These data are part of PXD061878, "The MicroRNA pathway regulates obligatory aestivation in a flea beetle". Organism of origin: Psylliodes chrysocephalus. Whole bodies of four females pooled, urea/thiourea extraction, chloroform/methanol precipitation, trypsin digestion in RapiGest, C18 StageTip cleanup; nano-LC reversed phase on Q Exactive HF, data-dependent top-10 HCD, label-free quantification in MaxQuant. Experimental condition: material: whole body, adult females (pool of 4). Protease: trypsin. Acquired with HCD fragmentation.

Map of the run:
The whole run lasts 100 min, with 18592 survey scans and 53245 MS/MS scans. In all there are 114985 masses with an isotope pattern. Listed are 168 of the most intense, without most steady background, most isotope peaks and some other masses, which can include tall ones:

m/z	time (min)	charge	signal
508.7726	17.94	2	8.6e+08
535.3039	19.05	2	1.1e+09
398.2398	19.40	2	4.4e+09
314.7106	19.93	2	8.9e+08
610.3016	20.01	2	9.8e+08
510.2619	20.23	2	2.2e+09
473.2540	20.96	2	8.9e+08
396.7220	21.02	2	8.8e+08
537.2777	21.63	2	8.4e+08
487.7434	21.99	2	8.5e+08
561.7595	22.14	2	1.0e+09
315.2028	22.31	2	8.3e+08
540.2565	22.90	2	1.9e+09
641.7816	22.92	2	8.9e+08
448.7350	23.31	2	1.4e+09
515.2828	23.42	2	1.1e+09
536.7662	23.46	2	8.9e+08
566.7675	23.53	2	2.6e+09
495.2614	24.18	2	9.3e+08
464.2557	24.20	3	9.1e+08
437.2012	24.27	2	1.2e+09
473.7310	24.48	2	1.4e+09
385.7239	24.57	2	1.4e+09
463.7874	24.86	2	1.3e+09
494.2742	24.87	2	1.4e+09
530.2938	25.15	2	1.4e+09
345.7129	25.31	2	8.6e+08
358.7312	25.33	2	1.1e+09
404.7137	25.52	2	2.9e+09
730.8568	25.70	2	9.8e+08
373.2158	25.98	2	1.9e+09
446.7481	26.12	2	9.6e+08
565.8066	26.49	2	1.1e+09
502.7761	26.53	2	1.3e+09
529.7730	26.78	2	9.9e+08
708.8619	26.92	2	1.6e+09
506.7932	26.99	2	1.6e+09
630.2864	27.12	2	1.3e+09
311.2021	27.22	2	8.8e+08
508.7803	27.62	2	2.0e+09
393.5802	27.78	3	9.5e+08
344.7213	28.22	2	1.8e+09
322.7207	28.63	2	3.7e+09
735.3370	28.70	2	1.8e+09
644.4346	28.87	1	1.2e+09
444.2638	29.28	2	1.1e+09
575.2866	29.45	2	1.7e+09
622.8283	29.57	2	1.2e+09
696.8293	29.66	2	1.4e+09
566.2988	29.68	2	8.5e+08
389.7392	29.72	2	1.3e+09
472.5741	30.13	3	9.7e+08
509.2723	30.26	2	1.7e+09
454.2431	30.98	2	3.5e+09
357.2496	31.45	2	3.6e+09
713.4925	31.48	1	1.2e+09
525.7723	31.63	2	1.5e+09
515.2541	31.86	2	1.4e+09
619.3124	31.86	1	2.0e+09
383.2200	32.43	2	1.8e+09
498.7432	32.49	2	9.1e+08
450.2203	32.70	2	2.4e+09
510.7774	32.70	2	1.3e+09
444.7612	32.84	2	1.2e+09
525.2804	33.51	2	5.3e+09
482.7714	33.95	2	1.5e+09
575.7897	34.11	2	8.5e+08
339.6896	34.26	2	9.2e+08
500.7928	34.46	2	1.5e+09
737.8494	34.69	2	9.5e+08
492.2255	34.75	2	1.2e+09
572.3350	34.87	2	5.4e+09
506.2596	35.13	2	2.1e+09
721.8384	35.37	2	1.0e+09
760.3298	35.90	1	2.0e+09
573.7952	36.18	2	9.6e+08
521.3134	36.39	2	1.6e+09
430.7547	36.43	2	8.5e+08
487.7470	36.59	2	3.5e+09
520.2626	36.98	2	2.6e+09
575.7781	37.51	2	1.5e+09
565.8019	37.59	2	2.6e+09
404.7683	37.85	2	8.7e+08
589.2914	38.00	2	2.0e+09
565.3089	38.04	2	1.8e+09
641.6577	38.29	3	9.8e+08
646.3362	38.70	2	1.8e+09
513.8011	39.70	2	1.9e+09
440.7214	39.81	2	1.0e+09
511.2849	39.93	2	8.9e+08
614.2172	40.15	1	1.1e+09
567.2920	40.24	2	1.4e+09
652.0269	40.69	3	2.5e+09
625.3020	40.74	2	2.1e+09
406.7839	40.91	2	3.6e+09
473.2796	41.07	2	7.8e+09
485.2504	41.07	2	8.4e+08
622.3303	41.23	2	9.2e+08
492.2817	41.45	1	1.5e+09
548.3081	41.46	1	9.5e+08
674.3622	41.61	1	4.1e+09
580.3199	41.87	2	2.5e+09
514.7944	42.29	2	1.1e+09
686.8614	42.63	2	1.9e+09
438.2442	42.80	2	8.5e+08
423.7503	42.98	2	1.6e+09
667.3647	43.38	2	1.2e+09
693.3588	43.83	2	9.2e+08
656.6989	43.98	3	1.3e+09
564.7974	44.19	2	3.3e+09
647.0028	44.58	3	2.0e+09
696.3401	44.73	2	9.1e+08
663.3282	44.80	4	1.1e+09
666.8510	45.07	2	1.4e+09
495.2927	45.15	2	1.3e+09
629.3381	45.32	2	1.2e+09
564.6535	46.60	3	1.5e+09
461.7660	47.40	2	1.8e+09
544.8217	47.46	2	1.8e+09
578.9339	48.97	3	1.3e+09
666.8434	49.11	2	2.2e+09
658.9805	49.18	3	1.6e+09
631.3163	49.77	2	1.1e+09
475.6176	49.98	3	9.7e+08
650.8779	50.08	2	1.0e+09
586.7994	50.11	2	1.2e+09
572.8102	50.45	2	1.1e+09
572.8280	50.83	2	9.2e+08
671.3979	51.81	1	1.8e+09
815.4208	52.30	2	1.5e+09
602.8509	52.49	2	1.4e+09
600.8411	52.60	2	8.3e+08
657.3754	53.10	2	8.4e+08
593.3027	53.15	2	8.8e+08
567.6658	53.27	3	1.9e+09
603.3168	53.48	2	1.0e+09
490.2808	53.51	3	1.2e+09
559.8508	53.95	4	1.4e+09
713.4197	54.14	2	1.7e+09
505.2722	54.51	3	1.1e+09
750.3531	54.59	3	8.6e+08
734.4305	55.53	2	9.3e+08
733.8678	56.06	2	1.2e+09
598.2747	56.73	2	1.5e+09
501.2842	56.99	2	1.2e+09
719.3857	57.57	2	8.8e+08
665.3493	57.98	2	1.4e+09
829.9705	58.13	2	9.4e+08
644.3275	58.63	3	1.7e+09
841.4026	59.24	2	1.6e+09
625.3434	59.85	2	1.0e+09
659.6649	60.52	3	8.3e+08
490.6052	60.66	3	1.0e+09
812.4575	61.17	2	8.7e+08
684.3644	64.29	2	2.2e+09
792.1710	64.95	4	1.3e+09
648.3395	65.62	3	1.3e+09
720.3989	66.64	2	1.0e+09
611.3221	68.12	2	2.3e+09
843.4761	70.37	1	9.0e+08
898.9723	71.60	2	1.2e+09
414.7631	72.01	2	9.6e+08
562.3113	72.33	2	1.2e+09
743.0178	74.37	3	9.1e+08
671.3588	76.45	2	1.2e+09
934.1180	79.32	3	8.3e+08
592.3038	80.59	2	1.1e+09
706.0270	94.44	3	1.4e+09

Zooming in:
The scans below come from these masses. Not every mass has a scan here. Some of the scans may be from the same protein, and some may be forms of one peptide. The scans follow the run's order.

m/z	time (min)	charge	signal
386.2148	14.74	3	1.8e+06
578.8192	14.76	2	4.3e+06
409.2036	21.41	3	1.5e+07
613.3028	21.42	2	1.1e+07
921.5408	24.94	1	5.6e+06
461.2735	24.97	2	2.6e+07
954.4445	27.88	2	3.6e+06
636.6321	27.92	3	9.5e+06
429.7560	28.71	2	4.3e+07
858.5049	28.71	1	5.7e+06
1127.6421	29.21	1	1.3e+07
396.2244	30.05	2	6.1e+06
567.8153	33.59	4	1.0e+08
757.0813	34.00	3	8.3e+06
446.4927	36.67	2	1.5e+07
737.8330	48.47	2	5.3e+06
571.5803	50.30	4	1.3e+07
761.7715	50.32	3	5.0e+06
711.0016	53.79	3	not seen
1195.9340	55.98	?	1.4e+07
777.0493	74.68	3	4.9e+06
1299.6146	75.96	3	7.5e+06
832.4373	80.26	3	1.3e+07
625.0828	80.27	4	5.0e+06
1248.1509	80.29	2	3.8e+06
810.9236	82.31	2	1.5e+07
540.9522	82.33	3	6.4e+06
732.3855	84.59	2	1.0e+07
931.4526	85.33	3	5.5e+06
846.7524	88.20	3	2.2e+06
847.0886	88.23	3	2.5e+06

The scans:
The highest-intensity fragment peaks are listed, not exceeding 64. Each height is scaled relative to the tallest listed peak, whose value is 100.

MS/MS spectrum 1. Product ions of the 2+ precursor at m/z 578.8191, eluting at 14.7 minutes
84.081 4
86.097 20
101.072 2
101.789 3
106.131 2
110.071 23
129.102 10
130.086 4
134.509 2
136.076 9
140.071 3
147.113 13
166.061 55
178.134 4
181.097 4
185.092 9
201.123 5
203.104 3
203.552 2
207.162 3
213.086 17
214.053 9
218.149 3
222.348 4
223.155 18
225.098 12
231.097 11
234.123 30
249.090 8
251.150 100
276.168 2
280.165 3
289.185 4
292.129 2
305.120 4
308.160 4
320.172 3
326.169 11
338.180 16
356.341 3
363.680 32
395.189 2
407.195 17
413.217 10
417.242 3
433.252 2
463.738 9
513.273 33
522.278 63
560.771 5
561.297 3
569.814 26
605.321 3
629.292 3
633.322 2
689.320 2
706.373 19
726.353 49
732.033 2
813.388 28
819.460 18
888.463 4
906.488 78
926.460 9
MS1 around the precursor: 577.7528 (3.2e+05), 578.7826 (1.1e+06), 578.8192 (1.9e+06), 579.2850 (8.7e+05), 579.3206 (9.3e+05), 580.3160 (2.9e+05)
Interpretation: IHSITSTQAAK, high, 99%
Source protein: transketolase (PSYICH_LOCUS4261, A0A9P0CRY4)
Interpreted peaks:
immonium K-NH3	84.081
immonium L/I	86.097
immonium Q	101.072
immonium H	110.071
y1-H2O+	129.102
y1-NH3+	130.086
y1+	147.113
y2-NH3+	201.123
y2+	218.149
a2+	223.155
HS internal	225.098
b2+	251.150
y3+	289.185
b6++	320.172
b3+	338.180
y4+	417.242
b4-H2O+	433.252
y10-H2O++	513.273
y10++	522.278
p-H2O++	569.814
y6+	605.321
y7+	706.373
y8+	819.460
y9-H2O+	888.463
y9+	906.488

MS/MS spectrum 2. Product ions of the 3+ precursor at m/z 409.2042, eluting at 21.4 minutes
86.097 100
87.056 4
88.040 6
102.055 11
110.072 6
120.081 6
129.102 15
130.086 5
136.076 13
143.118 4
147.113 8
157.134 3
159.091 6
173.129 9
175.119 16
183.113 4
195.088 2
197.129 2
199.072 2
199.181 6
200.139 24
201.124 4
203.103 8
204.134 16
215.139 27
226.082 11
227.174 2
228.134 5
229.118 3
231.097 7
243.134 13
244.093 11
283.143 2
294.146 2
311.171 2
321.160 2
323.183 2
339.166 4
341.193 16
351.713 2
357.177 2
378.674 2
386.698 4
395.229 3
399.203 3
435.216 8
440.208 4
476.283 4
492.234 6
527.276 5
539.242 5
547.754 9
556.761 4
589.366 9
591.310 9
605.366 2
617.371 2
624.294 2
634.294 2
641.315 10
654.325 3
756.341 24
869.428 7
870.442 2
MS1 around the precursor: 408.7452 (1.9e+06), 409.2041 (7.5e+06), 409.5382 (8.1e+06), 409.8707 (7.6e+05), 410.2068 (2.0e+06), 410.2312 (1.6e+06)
Interpretation: IENLDNWHGK, high, 99%
Source protein: transketolase (PSYICH_LOCUS4261, A0A9P0CRY4)
Interpreted peaks:
immonium L/I	86.097
immonium N	87.056
immonium D	88.040
immonium E	102.055
immonium H	110.072
y1-H2O+	129.102
y1-NH3+	130.086
y1+	147.113
immonium W	159.091
HG internal	195.088
NL-CO internal	200.139
LD-CO internal	201.124
y2+	204.134
a2+	215.139
EN-H2O internal	226.082
NL internal	228.134
LD internal	229.118
b2+	243.134
EN internal	244.093
y5++	321.160
y3-H2O+	323.183
b3-H2O+	339.166
y3+	341.193
b3+	357.177
y6++	378.674
y7++	435.216
y8++	492.234
y4+	527.276
y9-H2O++	547.754
y9++	556.761
y5-NH3+	624.294
y5+	641.315
y6+	756.341
y7+	869.428

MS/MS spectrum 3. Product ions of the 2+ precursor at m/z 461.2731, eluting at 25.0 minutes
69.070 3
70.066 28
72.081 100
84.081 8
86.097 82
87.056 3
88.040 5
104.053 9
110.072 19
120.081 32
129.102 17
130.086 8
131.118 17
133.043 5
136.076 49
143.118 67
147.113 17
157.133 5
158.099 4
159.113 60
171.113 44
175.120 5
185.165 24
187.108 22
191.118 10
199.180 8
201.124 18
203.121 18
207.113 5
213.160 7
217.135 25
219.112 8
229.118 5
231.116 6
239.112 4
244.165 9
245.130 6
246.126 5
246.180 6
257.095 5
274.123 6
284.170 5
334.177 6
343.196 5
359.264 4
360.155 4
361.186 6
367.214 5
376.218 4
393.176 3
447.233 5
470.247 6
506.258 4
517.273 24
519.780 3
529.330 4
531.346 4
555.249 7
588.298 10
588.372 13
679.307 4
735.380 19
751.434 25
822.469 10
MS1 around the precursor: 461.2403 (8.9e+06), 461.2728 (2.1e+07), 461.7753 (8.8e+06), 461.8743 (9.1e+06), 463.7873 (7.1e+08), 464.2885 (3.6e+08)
Interpretation: VAYGTALVK, high, 99%
Source protein: transketolase (PSYICH_LOCUS4261, A0A9P0CRY4)
Interpreted peaks:
immonium V	72.081
immonium K-NH3	84.081
immonium L/I	86.097
y1-H2O+	129.102
y1-NH3+	130.086
immonium Y	136.076
a2+	143.118
y1+	147.113
b2+	171.113
LV-CO internal	185.165
LV internal	213.160
y2+	246.180
b3+	334.177
GTAL internal	343.196
y3+	359.264
y7-H2O++	367.214
y7++	376.218
AYGT internal	393.176
y5+	531.346
y6+	588.372
y7+	751.434
y8+	822.469

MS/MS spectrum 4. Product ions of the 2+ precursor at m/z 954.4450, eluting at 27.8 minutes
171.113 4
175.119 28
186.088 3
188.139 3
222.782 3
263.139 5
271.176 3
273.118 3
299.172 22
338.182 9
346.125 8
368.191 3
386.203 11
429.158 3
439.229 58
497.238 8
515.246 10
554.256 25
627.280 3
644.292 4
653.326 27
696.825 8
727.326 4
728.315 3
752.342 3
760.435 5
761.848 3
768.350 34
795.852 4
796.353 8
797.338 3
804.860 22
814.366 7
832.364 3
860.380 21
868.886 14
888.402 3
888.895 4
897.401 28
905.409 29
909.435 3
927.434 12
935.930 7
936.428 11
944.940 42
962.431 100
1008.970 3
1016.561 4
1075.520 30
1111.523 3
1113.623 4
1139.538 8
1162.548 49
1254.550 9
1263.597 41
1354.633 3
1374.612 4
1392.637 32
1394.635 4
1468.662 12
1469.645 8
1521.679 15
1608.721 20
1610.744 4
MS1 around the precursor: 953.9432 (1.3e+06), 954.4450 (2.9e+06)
Interpretation: LGQSEETSLGHDVDTYR selected as M+1, high, 99%
Source protein: transketolase (PSYICH_LOCUS4261, A0A9P0CRY4)
Interpreted peaks:
b2+	171.113
y1+	175.119
GQ internal	186.088
a3+	271.176
GQS internal	273.118
b3+	299.172
y2+	338.182
SEE internal	346.125
b4-H2O+	368.191
b4+	386.203
y3+	439.229
b5-H2O+	497.238
b5+	515.246
y4+	554.256
b6+	644.292
y5+	653.326
y12++	696.825
b7-H2O+	727.326
b7-NH3+	728.315
y13-H2O++	752.342
y6+	768.350
y14-H2O++	795.852
y14-NH3++	796.353
y14++	804.860
b8-H2O+	814.366
b8+	832.364
y15-NH3++	860.380
y15++	868.886
y16-NH3++	888.895
y16++	897.401
y7+	905.409
b9-H2O+	927.434
p-H2O++	944.940
y8+	962.431
y9+	1075.520
b11+	1139.538
y10+	1162.548
b12+	1254.550
y11+	1263.597
y12+	1392.637
b14+	1468.662
y13+	1521.679
y14+	1608.721

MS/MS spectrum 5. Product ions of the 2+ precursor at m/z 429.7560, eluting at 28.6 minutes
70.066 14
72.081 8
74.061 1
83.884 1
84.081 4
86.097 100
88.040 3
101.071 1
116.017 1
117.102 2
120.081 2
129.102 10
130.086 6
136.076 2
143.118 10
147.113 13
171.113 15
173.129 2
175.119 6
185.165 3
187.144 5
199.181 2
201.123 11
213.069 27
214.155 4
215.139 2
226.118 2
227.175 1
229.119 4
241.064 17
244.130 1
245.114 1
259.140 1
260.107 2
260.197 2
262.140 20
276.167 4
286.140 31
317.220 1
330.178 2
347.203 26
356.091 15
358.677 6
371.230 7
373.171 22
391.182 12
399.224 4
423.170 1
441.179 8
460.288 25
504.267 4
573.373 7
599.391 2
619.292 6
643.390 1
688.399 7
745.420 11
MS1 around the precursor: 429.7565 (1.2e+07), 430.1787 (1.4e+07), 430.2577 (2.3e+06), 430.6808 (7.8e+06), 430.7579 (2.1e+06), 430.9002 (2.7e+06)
Interpretation: LGDLIATR, high, 99%
Source protein: transketolase (PSYICH_LOCUS4261, A0A9P0CRY4)
Interpreted peaks:
immonium T	74.061
immonium L/I	86.097
immonium D	88.040
a2+	143.118
b2+	171.113
y1+	175.119
LI-CO internal	199.181
DL-CO internal	201.123
LI internal	227.175
DL internal	229.119
y2-NH3+	259.140
y2+	276.167
b3+	286.140
y3-NH3+	330.178
y3+	347.203
a4+	371.230
b4+	399.224
y4+	460.288
y5+	573.373
y6+	688.399
y7+	745.420

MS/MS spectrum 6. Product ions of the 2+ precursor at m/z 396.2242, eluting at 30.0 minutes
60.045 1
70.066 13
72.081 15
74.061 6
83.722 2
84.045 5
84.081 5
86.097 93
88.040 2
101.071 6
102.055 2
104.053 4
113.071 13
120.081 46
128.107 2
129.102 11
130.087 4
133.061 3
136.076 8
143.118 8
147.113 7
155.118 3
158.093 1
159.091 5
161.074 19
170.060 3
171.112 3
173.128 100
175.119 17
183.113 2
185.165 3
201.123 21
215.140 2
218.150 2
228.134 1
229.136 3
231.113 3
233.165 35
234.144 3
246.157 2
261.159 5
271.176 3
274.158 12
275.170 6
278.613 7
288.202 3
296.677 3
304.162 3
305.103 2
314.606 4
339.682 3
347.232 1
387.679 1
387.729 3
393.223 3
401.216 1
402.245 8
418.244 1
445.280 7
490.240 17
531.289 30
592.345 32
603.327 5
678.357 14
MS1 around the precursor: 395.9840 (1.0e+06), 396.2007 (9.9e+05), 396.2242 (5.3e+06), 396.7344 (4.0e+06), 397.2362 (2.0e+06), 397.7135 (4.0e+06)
Interpretation: LGFVNNK, very low, 35% or something else, medium, 65%
Source protein: RNA helicase (PSYICH_LOCUS13345, A0A9P0DBK0), if the peptide is right
Interpreted peaks:
immonium V	72.081
immonium K-NH3	84.081
immonium L/I	86.097
immonium F	120.081
y1-H2O+	129.102
y1-NH3+	130.087
a2+	143.118
y1+	147.113
b2+	171.112
y2+	261.159
y6++	339.682
b5+	531.289
y6+	678.357

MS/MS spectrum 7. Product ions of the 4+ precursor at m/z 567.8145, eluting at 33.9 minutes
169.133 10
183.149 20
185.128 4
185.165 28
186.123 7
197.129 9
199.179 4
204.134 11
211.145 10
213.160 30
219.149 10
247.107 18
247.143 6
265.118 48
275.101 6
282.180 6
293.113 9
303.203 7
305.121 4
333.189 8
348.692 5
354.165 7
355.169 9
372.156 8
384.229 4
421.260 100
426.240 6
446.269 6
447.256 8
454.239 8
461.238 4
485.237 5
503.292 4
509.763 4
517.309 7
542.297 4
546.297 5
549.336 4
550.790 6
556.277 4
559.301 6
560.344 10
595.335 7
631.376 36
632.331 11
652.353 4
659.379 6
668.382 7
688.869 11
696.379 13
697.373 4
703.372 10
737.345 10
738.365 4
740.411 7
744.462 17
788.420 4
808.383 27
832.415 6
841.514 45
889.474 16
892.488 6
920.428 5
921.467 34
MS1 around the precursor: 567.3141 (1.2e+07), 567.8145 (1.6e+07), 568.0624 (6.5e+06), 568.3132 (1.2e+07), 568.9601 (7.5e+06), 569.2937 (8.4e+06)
Interpretation: LNRPNTPVIYSNNHVFVVGK, fairly high, 90%
Source protein: transketolase (PSYICH_LOCUS4261, A0A9P0CRY4)
Interpreted peaks:
y2-H2O+	186.123
y2+	204.134
y3+	303.203
b6++	348.692
b3+	384.229
b9++	503.292
y5+	549.336
y10++	550.790
b5+	595.335
y6-NH3+	631.376
y11++	632.331
a6+	668.382
y12++	688.869
b6+	696.379
b8+	892.488

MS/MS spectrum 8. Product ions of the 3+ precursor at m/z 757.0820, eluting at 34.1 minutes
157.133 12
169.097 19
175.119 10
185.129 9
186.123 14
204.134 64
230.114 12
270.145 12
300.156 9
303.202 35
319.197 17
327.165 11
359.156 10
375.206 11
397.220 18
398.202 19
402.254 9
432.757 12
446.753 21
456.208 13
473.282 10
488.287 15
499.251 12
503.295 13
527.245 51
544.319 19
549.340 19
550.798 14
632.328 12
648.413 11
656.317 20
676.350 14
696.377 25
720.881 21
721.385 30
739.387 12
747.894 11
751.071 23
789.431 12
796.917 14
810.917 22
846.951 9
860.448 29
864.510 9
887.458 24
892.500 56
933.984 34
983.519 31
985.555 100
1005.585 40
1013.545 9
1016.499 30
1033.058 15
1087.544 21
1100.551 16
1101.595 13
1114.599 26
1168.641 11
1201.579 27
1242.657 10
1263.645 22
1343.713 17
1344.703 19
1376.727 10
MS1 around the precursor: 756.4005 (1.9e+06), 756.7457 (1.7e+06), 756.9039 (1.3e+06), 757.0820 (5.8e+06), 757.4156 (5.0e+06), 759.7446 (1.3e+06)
Interpretation: LNRPNTPVIYSNNHVFVVGK selected as M+1, high, 99%
Source protein: transketolase (PSYICH_LOCUS4261, A0A9P0CRY4)
Interpreted peaks:
y2-H2O+	186.123
y2+	204.134
y3+	303.202
b7++	397.220
b8++	446.753
b9++	503.295
y5+	549.340
y10++	550.798
y11++	632.328
y6+	648.413
b6+	696.377
p-NH3+++	751.071
b14++	810.917
b15++	860.448
a8+	864.510
b8+	892.500
b16++	933.984
b17++	983.519
b9+	1005.585
y9+	1013.545
b18++	1033.058
b10+	1168.641
y11+	1263.645
y12+	1376.727

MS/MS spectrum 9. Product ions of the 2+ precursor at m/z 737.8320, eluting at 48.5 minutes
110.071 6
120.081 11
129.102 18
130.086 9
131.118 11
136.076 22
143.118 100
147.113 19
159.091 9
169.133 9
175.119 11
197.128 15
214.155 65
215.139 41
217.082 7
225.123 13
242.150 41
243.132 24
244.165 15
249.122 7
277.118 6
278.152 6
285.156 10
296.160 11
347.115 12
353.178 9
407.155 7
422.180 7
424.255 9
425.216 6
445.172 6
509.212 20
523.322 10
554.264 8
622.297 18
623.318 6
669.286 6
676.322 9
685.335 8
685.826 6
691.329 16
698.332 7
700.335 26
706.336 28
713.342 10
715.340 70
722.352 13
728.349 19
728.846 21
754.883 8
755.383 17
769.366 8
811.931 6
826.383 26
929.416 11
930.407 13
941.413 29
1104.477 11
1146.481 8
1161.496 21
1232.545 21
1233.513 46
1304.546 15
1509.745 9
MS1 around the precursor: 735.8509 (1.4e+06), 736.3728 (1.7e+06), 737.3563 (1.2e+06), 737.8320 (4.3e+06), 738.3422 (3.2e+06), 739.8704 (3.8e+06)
Interpretation: ELAGYDGFLSSC(cam)R, high, 99%
Source protein: Guanine nucleotide-binding protein subunit beta-2 (PSYICH_LOCUS13204, A0A9P0GL81)
Interpreted peaks:
immonium F	120.081
immonium Y	136.076
y1+	175.119
a2+	215.139
b2-H2O+	225.123
LAG internal	242.150
b2+	243.132
b3-H2O+	296.160
b4-H2O+	353.178
AGYD internal	407.155
y3+	422.180
y4+	509.212
y5+	622.297
y6+	769.366
y7+	826.383
y8+	941.413
y9+	1104.477
y10+	1161.496
y11+	1232.545

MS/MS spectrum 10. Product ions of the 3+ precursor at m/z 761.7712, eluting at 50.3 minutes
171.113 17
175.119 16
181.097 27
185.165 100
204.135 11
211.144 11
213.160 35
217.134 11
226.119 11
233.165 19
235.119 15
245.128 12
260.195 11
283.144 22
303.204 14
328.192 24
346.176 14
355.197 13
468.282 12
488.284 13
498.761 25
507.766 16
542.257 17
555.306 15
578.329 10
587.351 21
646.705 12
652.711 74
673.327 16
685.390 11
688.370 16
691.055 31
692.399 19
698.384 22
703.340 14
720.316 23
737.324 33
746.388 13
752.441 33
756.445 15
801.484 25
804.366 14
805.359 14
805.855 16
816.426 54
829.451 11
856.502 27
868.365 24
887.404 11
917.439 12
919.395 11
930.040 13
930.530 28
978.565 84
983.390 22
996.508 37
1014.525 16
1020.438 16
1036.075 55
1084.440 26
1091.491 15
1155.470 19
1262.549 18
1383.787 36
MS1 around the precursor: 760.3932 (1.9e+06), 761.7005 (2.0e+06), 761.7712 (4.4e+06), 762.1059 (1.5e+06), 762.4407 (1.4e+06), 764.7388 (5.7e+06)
Interpretation: VIDPFTVKPIDKETIVNNIK, high, 99%
Source protein: transketolase (PSYICH_LOCUS4261, A0A9P0CRY4)
Interpreted peaks:
a2+	185.165
b2+	213.160
y2+	260.195
b3+	328.192
PFT internal	346.176
y4+	488.284
y10-H2O++	578.329
y5+	587.351
y17+++	652.711
y18+++	691.055
y12++	692.399
y13++	756.445
y7+	801.484
y15++	856.502
y16++	930.040
y8+	930.530
y17++	978.565
y18++	1036.075
y12+	1383.787

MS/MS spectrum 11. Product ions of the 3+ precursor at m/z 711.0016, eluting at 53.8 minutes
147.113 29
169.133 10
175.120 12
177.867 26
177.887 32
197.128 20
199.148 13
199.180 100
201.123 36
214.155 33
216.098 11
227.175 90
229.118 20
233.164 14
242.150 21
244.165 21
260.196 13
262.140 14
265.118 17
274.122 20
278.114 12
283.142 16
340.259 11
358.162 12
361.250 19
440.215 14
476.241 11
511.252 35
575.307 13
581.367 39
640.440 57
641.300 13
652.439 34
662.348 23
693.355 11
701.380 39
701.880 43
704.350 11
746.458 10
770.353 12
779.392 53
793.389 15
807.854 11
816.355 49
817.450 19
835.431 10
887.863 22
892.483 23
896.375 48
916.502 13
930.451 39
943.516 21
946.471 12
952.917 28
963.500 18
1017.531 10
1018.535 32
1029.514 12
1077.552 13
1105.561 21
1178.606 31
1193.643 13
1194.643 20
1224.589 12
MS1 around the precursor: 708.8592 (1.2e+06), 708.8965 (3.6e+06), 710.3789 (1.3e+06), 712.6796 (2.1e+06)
Interpretation: ILLC(cam)GSDDNNVHMWDTLK, high, 99%
Source protein: Guanine nucleotide-binding protein subunit beta-2 (PSYICH_LOCUS13204, A0A9P0GL81)
Interpreted peaks:
y1+	147.113
a2+	199.180
b2+	227.175
y2+	260.196
b3+	340.259
y5+	662.348
y6+	793.389
y14-NH3++	807.854
y14++	816.355
y15-NH3++	887.863
y15++	896.375
y7+	930.451
y16++	952.917
y8+	1029.514

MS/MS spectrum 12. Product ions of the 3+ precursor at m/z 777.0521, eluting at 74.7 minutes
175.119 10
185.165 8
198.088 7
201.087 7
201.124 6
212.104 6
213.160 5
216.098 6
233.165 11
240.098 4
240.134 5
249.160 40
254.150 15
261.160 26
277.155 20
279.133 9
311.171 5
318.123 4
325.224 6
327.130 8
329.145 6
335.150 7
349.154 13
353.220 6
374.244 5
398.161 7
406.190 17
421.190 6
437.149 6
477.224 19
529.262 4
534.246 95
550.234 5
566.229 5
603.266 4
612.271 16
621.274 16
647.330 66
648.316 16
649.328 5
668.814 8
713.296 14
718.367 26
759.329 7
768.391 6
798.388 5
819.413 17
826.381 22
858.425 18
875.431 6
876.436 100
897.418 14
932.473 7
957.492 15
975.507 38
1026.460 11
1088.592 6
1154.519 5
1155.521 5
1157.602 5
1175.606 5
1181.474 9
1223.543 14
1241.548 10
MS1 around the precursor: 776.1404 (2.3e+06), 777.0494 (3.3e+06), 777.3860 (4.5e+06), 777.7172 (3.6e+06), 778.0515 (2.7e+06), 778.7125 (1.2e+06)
Interpretation: YIEC(cam)FIAEQSLVGTAIGAAC(cam)R, high, 99%
Source protein: transketolase (PSYICH_LOCUS4261, A0A9P0CRY4)
Interpreted peaks:
y1+	175.119
LV-CO internal	185.165
QS-H2O internal	198.088
AE internal	201.087
SL internal	201.124
LV internal	213.160
QS internal	216.098
FI-CO internal	233.165
a2+	249.160
FI internal	261.160
b2+	277.155
y2-NH3+	318.123
AEQ internal	329.145
y2+	335.150
C(cam)FI internal	421.190
EC(cam)F internal	437.149
y4+	477.224
y5+	534.246
IEC(cam)F internal	550.234
b4+	566.229
y6+	647.330
b5+	713.296
y7+	718.367
a6+	798.388
y8+	819.413
b6+	826.381
y9-H2O+	858.425
y9+	876.436
b7+	897.418
y10-H2O+	957.492
y10+	975.507
b8+	1026.460
y11+	1088.592
b9+	1154.519
b9+ 13C	1155.521
y12-H2O+	1157.602
b10-H2O+	1223.543
b10+	1241.548

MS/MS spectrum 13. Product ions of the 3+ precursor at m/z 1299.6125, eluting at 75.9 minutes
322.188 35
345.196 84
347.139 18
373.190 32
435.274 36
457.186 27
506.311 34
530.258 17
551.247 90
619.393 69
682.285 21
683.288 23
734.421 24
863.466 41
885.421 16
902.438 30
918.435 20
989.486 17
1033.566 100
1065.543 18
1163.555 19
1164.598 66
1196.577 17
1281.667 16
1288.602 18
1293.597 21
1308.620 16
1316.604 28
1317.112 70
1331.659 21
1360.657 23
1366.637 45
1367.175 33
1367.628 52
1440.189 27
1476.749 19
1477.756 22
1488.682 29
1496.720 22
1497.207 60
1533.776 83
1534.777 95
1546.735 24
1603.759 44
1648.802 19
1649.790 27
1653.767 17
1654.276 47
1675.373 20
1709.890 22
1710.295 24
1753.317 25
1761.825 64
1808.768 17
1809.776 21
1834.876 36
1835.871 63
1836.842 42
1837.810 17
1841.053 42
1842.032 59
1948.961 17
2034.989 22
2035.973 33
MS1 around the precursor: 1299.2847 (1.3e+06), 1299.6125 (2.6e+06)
Interpretation: MGAISQTNVNFVGSHC(cam)GVSIGEDGPSQ(deam)MGLEDLALFR selected as M+2, fairly high, 90%
Source protein: transketolase (PSYICH_LOCUS4261, A0A9P0CRY4)
Interpreted peaks:
y2+	322.188
a4+	345.196
b4+	373.190
y3+	435.274
y4+	506.311
y5+	619.393
y6+	734.421
y7+	863.466
b9-NH3+	885.421
b9+	902.438
y17++	918.435
y9+	1033.566
b11+	1163.555
y10+	1164.598
y24++	1288.602
y25++	1317.112
y26++	1366.637
y27++	1440.189
y13+	1477.756
y28-NH3++	1488.682
y28++	1497.207
y14+	1534.777
y29++	1546.735
y30++	1603.759
y15+	1649.790
y31++	1654.276
y33-NH3++	1753.317
y33++	1761.825
y17+	1835.871
y18+	1948.961
y19+	2035.973

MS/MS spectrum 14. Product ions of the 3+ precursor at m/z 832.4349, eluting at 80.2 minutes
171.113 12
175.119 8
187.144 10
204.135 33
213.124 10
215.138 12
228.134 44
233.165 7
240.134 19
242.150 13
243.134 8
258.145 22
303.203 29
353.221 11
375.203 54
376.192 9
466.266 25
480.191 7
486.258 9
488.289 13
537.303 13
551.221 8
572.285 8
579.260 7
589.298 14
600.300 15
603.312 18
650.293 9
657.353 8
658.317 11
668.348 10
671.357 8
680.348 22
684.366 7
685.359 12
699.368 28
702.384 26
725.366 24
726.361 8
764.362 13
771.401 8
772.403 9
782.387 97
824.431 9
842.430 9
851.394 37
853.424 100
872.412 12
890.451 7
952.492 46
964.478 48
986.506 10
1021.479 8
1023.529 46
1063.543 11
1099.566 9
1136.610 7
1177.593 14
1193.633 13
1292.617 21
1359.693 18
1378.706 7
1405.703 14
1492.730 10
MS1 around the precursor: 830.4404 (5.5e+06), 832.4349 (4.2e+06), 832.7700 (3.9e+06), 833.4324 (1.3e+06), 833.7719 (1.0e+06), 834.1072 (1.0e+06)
Interpretation: LNFIDVGTGSLGQGLAVAGGMAYVGK, high, 99%
Source protein: transketolase (PSYICH_LOCUS4261, A0A9P0CRY4)
Interpreted peaks:
LG internal	171.113
y2+	204.135
b2+	228.134
VGT-H2O internal	240.134
GLA internal	242.150
VGT internal	258.145
y3+	303.203
b3+	375.203
y4+	466.266
b4+	488.289
y5+	537.303
b5+	603.312
y6+	668.348
b6-H2O+	684.366
b6-NH3+	685.359
b6+	702.384
y7+	725.366
y8+	782.387
y9+	853.424
y10+	952.492
y11+	1023.529
y12+	1136.610
y13+	1193.633
b14+	1359.693
y15+	1378.706

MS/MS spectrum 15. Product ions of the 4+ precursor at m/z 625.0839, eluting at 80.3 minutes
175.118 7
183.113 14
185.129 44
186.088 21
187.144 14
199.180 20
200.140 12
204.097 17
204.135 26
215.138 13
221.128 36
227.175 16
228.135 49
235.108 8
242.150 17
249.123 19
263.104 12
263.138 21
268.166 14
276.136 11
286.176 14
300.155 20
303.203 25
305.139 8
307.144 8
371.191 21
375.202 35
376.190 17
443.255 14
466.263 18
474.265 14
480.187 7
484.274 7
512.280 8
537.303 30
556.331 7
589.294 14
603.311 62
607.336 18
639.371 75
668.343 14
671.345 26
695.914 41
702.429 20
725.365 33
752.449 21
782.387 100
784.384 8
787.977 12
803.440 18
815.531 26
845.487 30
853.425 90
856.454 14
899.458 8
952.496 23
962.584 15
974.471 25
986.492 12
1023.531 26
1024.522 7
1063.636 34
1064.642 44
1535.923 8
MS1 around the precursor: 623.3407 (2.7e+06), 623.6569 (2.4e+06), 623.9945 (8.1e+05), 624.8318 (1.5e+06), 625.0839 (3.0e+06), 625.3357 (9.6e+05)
Interpretation: LNFIDVGTGSLGQGLAVAGGMAYVGK selected as M+2, high, 99%
Source protein: transketolase (PSYICH_LOCUS4261, A0A9P0CRY4)
Interpreted peaks:
AGG internal	186.088
a2+	200.140
y2+	204.135
b2+	228.135
GLA internal	242.150
y3-NH3+	286.176
y3+	303.203
b3+	375.202
FID internal	376.190
y4+	466.263
y5+	537.303
b5+	603.311
y6+	668.343
y7+	725.365
y8+	782.387
y9+	853.425
b9-H2O+	899.458
y10+	952.496
b10-H2O+	986.492
y11+	1023.531

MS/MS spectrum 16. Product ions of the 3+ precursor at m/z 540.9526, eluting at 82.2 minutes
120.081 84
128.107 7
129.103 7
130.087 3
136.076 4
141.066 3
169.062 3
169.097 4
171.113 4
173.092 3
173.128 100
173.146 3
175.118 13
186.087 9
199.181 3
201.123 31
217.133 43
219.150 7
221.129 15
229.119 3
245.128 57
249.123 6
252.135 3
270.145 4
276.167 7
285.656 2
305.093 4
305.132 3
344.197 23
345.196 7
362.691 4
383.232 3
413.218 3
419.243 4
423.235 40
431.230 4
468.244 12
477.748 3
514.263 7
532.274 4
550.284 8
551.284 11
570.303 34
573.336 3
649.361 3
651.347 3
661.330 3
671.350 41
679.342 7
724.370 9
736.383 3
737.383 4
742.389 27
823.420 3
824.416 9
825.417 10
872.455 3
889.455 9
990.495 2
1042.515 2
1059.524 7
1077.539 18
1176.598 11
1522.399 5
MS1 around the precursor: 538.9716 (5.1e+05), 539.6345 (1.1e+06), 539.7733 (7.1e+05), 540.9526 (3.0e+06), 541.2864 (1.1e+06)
Interpretation: TVPFVSTFATFFTR, high, 99%
Source protein: transketolase (PSYICH_LOCUS4261, A0A9P0CRY4)
Interpreted peaks:
immonium F	120.081
AT internal	173.092
a2+	173.128
y1+	175.118
b2+	201.123
PF-CO internal	217.133
TF-CO internal	221.129
PF internal	245.128
TF internal	249.123
y2+	276.167
y4++	285.656
VPF internal	344.197
y6-H2O++	362.691
y3+	423.235
PFVS internal	431.230
PFVST internal	532.274
y4+	570.303
y5+	671.350
PFVSTF internal	679.342
y6+	742.389
y7+	889.455
y8+	990.495
y9-H2O+	1059.524
y9+	1077.539
y10+	1176.598
Likely also present: ANPTALLLSSVMMLR [z=3] - b2+ 186.087, y3+ 419.243, y4+ 550.284, y6+ 736.383, y7+ 823.420

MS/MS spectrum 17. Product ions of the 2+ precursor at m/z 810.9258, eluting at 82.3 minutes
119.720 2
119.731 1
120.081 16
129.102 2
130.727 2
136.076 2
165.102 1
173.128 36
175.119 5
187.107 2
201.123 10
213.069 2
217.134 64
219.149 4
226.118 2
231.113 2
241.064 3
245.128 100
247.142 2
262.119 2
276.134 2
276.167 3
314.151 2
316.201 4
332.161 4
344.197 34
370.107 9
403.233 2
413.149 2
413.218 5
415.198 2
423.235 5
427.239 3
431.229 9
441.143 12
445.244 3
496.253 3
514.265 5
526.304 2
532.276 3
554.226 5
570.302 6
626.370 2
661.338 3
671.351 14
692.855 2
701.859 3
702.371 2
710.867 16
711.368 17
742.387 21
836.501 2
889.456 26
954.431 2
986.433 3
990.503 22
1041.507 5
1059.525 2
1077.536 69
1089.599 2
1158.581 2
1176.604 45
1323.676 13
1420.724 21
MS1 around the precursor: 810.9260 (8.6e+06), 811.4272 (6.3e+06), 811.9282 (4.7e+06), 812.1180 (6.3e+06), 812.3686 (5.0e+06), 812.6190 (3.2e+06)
Same neutral mass as scan 16, in a different charge state and at about the same time. Shared peaks include that scan's y3+, y4+, y5+, y6+, y7+, y8+, y9+ and y10+.
Interpretation: TVPFVSTFATFFTR, high, 99%
Source protein: transketolase (PSYICH_LOCUS4261, A0A9P0CRY4)
Interpreted peaks:
immonium F	120.081
a2+	173.128
y1+	175.119
VS internal	187.107
b2+	201.123
PF-CO internal	217.134
FV-CO internal	219.149
PF internal	245.128
FV internal	247.142
y2+	276.167
VPF internal	344.197
y3+	423.235
b4-H2O+	427.239
PFVS internal	431.229
b4+	445.244
b5-H2O+	526.304
PFVST internal	532.276
y4+	570.302
y5+	671.351
y12-H2O++	701.859
y12++	710.867
y12++ 13C	711.368
y6+	742.387
y7+	889.456
y8+	990.503
y9-H2O+	1059.525
y9+	1077.536
y10+	1176.604
y11+	1323.676
y12+	1420.724

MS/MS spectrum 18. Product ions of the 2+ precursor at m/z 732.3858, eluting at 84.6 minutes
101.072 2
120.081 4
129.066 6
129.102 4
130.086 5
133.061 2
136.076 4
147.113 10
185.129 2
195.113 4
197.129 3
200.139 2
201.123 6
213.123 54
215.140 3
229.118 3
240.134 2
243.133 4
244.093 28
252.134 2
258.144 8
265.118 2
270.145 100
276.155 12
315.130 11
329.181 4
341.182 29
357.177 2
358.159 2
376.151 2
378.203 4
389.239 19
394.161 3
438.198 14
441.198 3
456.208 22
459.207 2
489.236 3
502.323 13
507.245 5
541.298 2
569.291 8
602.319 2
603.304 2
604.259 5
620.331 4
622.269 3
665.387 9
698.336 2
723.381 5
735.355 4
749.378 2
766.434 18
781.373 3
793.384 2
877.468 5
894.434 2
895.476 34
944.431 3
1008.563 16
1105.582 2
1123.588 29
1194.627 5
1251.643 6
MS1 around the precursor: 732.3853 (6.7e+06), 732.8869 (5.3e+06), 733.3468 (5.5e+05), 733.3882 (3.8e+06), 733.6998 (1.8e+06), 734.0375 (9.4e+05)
Interpretation: unassigned

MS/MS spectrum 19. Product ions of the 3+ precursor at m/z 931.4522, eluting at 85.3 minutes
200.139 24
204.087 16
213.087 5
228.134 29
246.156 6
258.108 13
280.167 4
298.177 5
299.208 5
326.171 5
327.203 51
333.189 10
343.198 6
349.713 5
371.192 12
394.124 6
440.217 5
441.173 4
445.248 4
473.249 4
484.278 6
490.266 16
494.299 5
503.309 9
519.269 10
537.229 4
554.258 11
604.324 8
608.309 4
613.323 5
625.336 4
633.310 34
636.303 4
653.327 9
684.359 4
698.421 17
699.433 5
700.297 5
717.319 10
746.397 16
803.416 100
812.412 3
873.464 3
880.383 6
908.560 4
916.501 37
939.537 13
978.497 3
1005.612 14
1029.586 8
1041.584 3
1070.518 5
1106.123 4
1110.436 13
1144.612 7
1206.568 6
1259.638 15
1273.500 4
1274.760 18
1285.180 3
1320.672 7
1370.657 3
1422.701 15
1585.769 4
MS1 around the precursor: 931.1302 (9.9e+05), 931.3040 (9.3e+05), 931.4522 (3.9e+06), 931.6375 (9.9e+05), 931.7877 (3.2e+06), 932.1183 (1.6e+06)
Interpretation: NLVYYPDINNYYDDLLGINWSAR selected as M+1, high, 98%
Source protein: Uncharacterized protein (PSYICH_LOCUS8423, A0A9P0GF62)
Interpreted peaks:
a2+	200.139
PD internal	213.087
b2+	228.134
y2+	246.156
a3+	299.208
PDI internal	326.171
b3+	327.203
y3+	333.189
YDD internal	394.124
PDIN internal	440.217
b4+	490.266
y4+	519.269
PDINN internal	554.258
a5+	625.336
y5+	633.310
b5-NH3+	636.303
b5+	653.327
PDINNY internal	717.319
y6+	746.397
y7+	803.416
y8+	916.501
b8+	978.497
y9+	1029.586
y10+	1144.612
y11+	1259.638
y12+	1422.701
y13+	1585.769

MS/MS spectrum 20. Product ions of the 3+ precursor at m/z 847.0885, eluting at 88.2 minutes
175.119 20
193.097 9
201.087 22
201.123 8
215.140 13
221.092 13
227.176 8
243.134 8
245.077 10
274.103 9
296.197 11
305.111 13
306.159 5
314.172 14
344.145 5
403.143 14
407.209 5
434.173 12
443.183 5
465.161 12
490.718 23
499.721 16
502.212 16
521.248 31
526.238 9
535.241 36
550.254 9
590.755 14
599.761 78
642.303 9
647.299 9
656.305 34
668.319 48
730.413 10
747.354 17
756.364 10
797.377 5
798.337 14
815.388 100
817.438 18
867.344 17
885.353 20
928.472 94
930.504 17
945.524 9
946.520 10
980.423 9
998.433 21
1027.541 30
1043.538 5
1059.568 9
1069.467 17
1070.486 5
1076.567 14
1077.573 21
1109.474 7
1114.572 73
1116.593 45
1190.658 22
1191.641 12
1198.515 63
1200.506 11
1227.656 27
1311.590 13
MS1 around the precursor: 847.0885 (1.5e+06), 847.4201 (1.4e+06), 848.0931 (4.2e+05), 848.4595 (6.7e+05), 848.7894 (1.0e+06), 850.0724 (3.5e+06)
Interpretation: SGHPTSC(cam)ASIAEILSVLFFNTMR selected as M+1, high, 99%
Source protein: transketolase (PSYICH_LOCUS4261, A0A9P0CRY4)
Interpreted peaks:
y1+	175.119
AE internal	201.087
SI internal	201.123
EI-CO internal	215.140
IL internal	227.176
EI internal	243.134
y2+	306.159
IAE internal	314.172
y3+	407.209
b9-H2O++	434.173
b9++	443.183
b10-H2O++	490.718
b10++	499.721
y4+	521.248
b11-H2O++	526.238
b11++	535.241
b12-H2O++	590.755
b12++	599.761
b13-H2O++	647.299
b13++	656.305
y5+	668.319
b15-H2O++	747.354
b15++	756.364
y6-H2O+	797.377
y6+	815.388
b9-H2O+	867.344
b9+	885.353
y7+	928.472
b10-H2O+	980.423
b10+	998.433
y8+	1027.541
b11+	1069.467
y9+	1114.572
b12+	1198.515
y10+	1227.656
b13+	1311.590

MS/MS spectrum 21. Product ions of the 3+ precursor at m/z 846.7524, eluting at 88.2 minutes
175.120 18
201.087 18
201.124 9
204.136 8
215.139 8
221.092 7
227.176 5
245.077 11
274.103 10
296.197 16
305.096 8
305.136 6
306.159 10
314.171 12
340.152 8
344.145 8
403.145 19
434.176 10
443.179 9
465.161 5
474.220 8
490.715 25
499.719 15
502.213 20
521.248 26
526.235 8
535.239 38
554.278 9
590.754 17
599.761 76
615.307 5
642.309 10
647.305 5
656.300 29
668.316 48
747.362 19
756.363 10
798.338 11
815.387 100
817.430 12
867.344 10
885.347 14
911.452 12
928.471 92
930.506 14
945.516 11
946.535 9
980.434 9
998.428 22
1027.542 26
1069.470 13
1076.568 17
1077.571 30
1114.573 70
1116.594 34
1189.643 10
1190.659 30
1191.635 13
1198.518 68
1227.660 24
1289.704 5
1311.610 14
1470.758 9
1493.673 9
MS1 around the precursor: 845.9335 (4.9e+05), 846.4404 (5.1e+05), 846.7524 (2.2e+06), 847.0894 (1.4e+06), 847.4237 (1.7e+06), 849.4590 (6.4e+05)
Interpretation: SGHPTSC(cam)ASIAEILSVLFFNTMR, high, 99%
Source protein: transketolase (PSYICH_LOCUS4261, A0A9P0CRY4)
Interpreted peaks:
y1+	175.120
AE internal	201.087
SI internal	201.124
IL internal	227.176
y2+	306.159
IAE internal	314.171
b9-H2O++	434.176
b9++	443.179
b10-H2O++	490.715
b10++	499.719
y4+	521.248
b11-H2O++	526.235
b11++	535.239
b12-H2O++	590.754
b12++	599.761
b13-H2O++	647.305
b13++	656.300
y5+	668.316
b15-H2O++	747.362
b15++	756.363
y6+	815.387
b9-H2O+	867.344
b9+	885.347
y7-NH3+	911.452
y7+	928.471
b10-H2O+	980.434
b10+	998.428
y8+	1027.542
b11+	1069.470
y9+	1114.573
b12+	1198.518
y10+	1227.660
b13+	1311.610

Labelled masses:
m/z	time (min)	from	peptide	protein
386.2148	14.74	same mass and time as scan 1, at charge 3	IHSITSTQAAK	transketolase (A0A9P0CRY4)
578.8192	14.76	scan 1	IHSITSTQAAK	transketolase (A0A9P0CRY4)
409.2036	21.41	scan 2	IENLDNWHGK	transketolase (A0A9P0CRY4)
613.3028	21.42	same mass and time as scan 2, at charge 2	IENLDNWHGK	transketolase (A0A9P0CRY4)
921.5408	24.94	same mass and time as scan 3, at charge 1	VAYGTALVK	transketolase (A0A9P0CRY4)
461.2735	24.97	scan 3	VAYGTALVK	transketolase (A0A9P0CRY4)
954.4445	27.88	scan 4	LGQSEETSLGHDVDTYR selected as M+1	transketolase (A0A9P0CRY4)
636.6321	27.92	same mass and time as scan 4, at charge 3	LGQSEETSLGHDVDTYR selected as M+1	transketolase (A0A9P0CRY4)
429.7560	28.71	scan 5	LGDLIATR	transketolase (A0A9P0CRY4)
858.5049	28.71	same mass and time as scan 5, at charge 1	LGDLIATR	transketolase (A0A9P0CRY4)
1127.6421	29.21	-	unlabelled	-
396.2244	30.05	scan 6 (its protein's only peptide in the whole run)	LGFVNNK (only a guess)	RNA helicase (A0A9P0DBK0), if the peptide is right (rests on one peptide)
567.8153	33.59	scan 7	LNRPNTPVIYSNNHVFVVGK	transketolase (A0A9P0CRY4)
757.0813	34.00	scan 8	LNRPNTPVIYSNNHVFVVGK selected as M+1	transketolase (A0A9P0CRY4)
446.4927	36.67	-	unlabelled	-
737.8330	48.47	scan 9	ELAGYDGFLSSC(cam)R	Guanine nucleotide-binding protein subunit beta-2 (A0A9P0GL81)
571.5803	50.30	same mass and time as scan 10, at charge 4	VIDPFTVKPIDKETIVNNIK	transketolase (A0A9P0CRY4)
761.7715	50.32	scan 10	VIDPFTVKPIDKETIVNNIK	transketolase (A0A9P0CRY4)
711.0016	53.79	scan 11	ILLC(cam)GSDDNNVHMWDTLK	Guanine nucleotide-binding protein subunit beta-2 (A0A9P0GL81)
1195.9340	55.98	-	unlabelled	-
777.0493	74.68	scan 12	YIEC(cam)FIAEQSLVGTAIGAAC(cam)R	transketolase (A0A9P0CRY4)
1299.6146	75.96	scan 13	MGAISQTNVNFVGSHC(cam)GVSIGEDGPSQ(deam)MGLEDLALFR selected as M+2	transketolase (A0A9P0CRY4)
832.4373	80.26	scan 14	LNFIDVGTGSLGQGLAVAGGMAYVGK	transketolase (A0A9P0CRY4)
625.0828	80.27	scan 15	LNFIDVGTGSLGQGLAVAGGMAYVGK selected as M+2	transketolase (A0A9P0CRY4)
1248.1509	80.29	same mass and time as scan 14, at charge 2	LNFIDVGTGSLGQGLAVAGGMAYVGK	transketolase (A0A9P0CRY4)
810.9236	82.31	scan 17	TVPFVSTFATFFTR	transketolase (A0A9P0CRY4)
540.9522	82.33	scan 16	TVPFVSTFATFFTR	transketolase (A0A9P0CRY4)
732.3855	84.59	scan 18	unlabelled	-
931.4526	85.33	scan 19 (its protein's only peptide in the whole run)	NLVYYPDINNYYDDLLGINWSAR selected as M+1	Uncharacterized protein (A0A9P0GF62) (rests on one peptide)
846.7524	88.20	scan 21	SGHPTSC(cam)ASIAEILSVLFFNTMR	transketolase (A0A9P0CRY4)
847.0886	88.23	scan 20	SGHPTSC(cam)ASIAEILSVLFFNTMR selected as M+1	transketolase (A0A9P0CRY4)

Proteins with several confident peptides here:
- Scans 1, 2, 3, 4, 5, 7, 8, 10, 12, 13, 14, 15, 16, 17, 20 and 21: 12 peptides of transketolase (PSYICH_LOCUS4261, A0A9P0CRY4). These scans cover residues 24-57, 115-140, 187-203, 254-263, 316-332, 364-384, 387-400, 407-443, 477-496 and 536-555 of its 561 residues.
- Scans 9 and 11: 2 peptides of Guanine nucleotide-binding protein subunit beta-2 (PSYICH_LOCUS13204, A0A9P0GL81). These scans cover residues 145-157 and 291-308 of its 347 residues.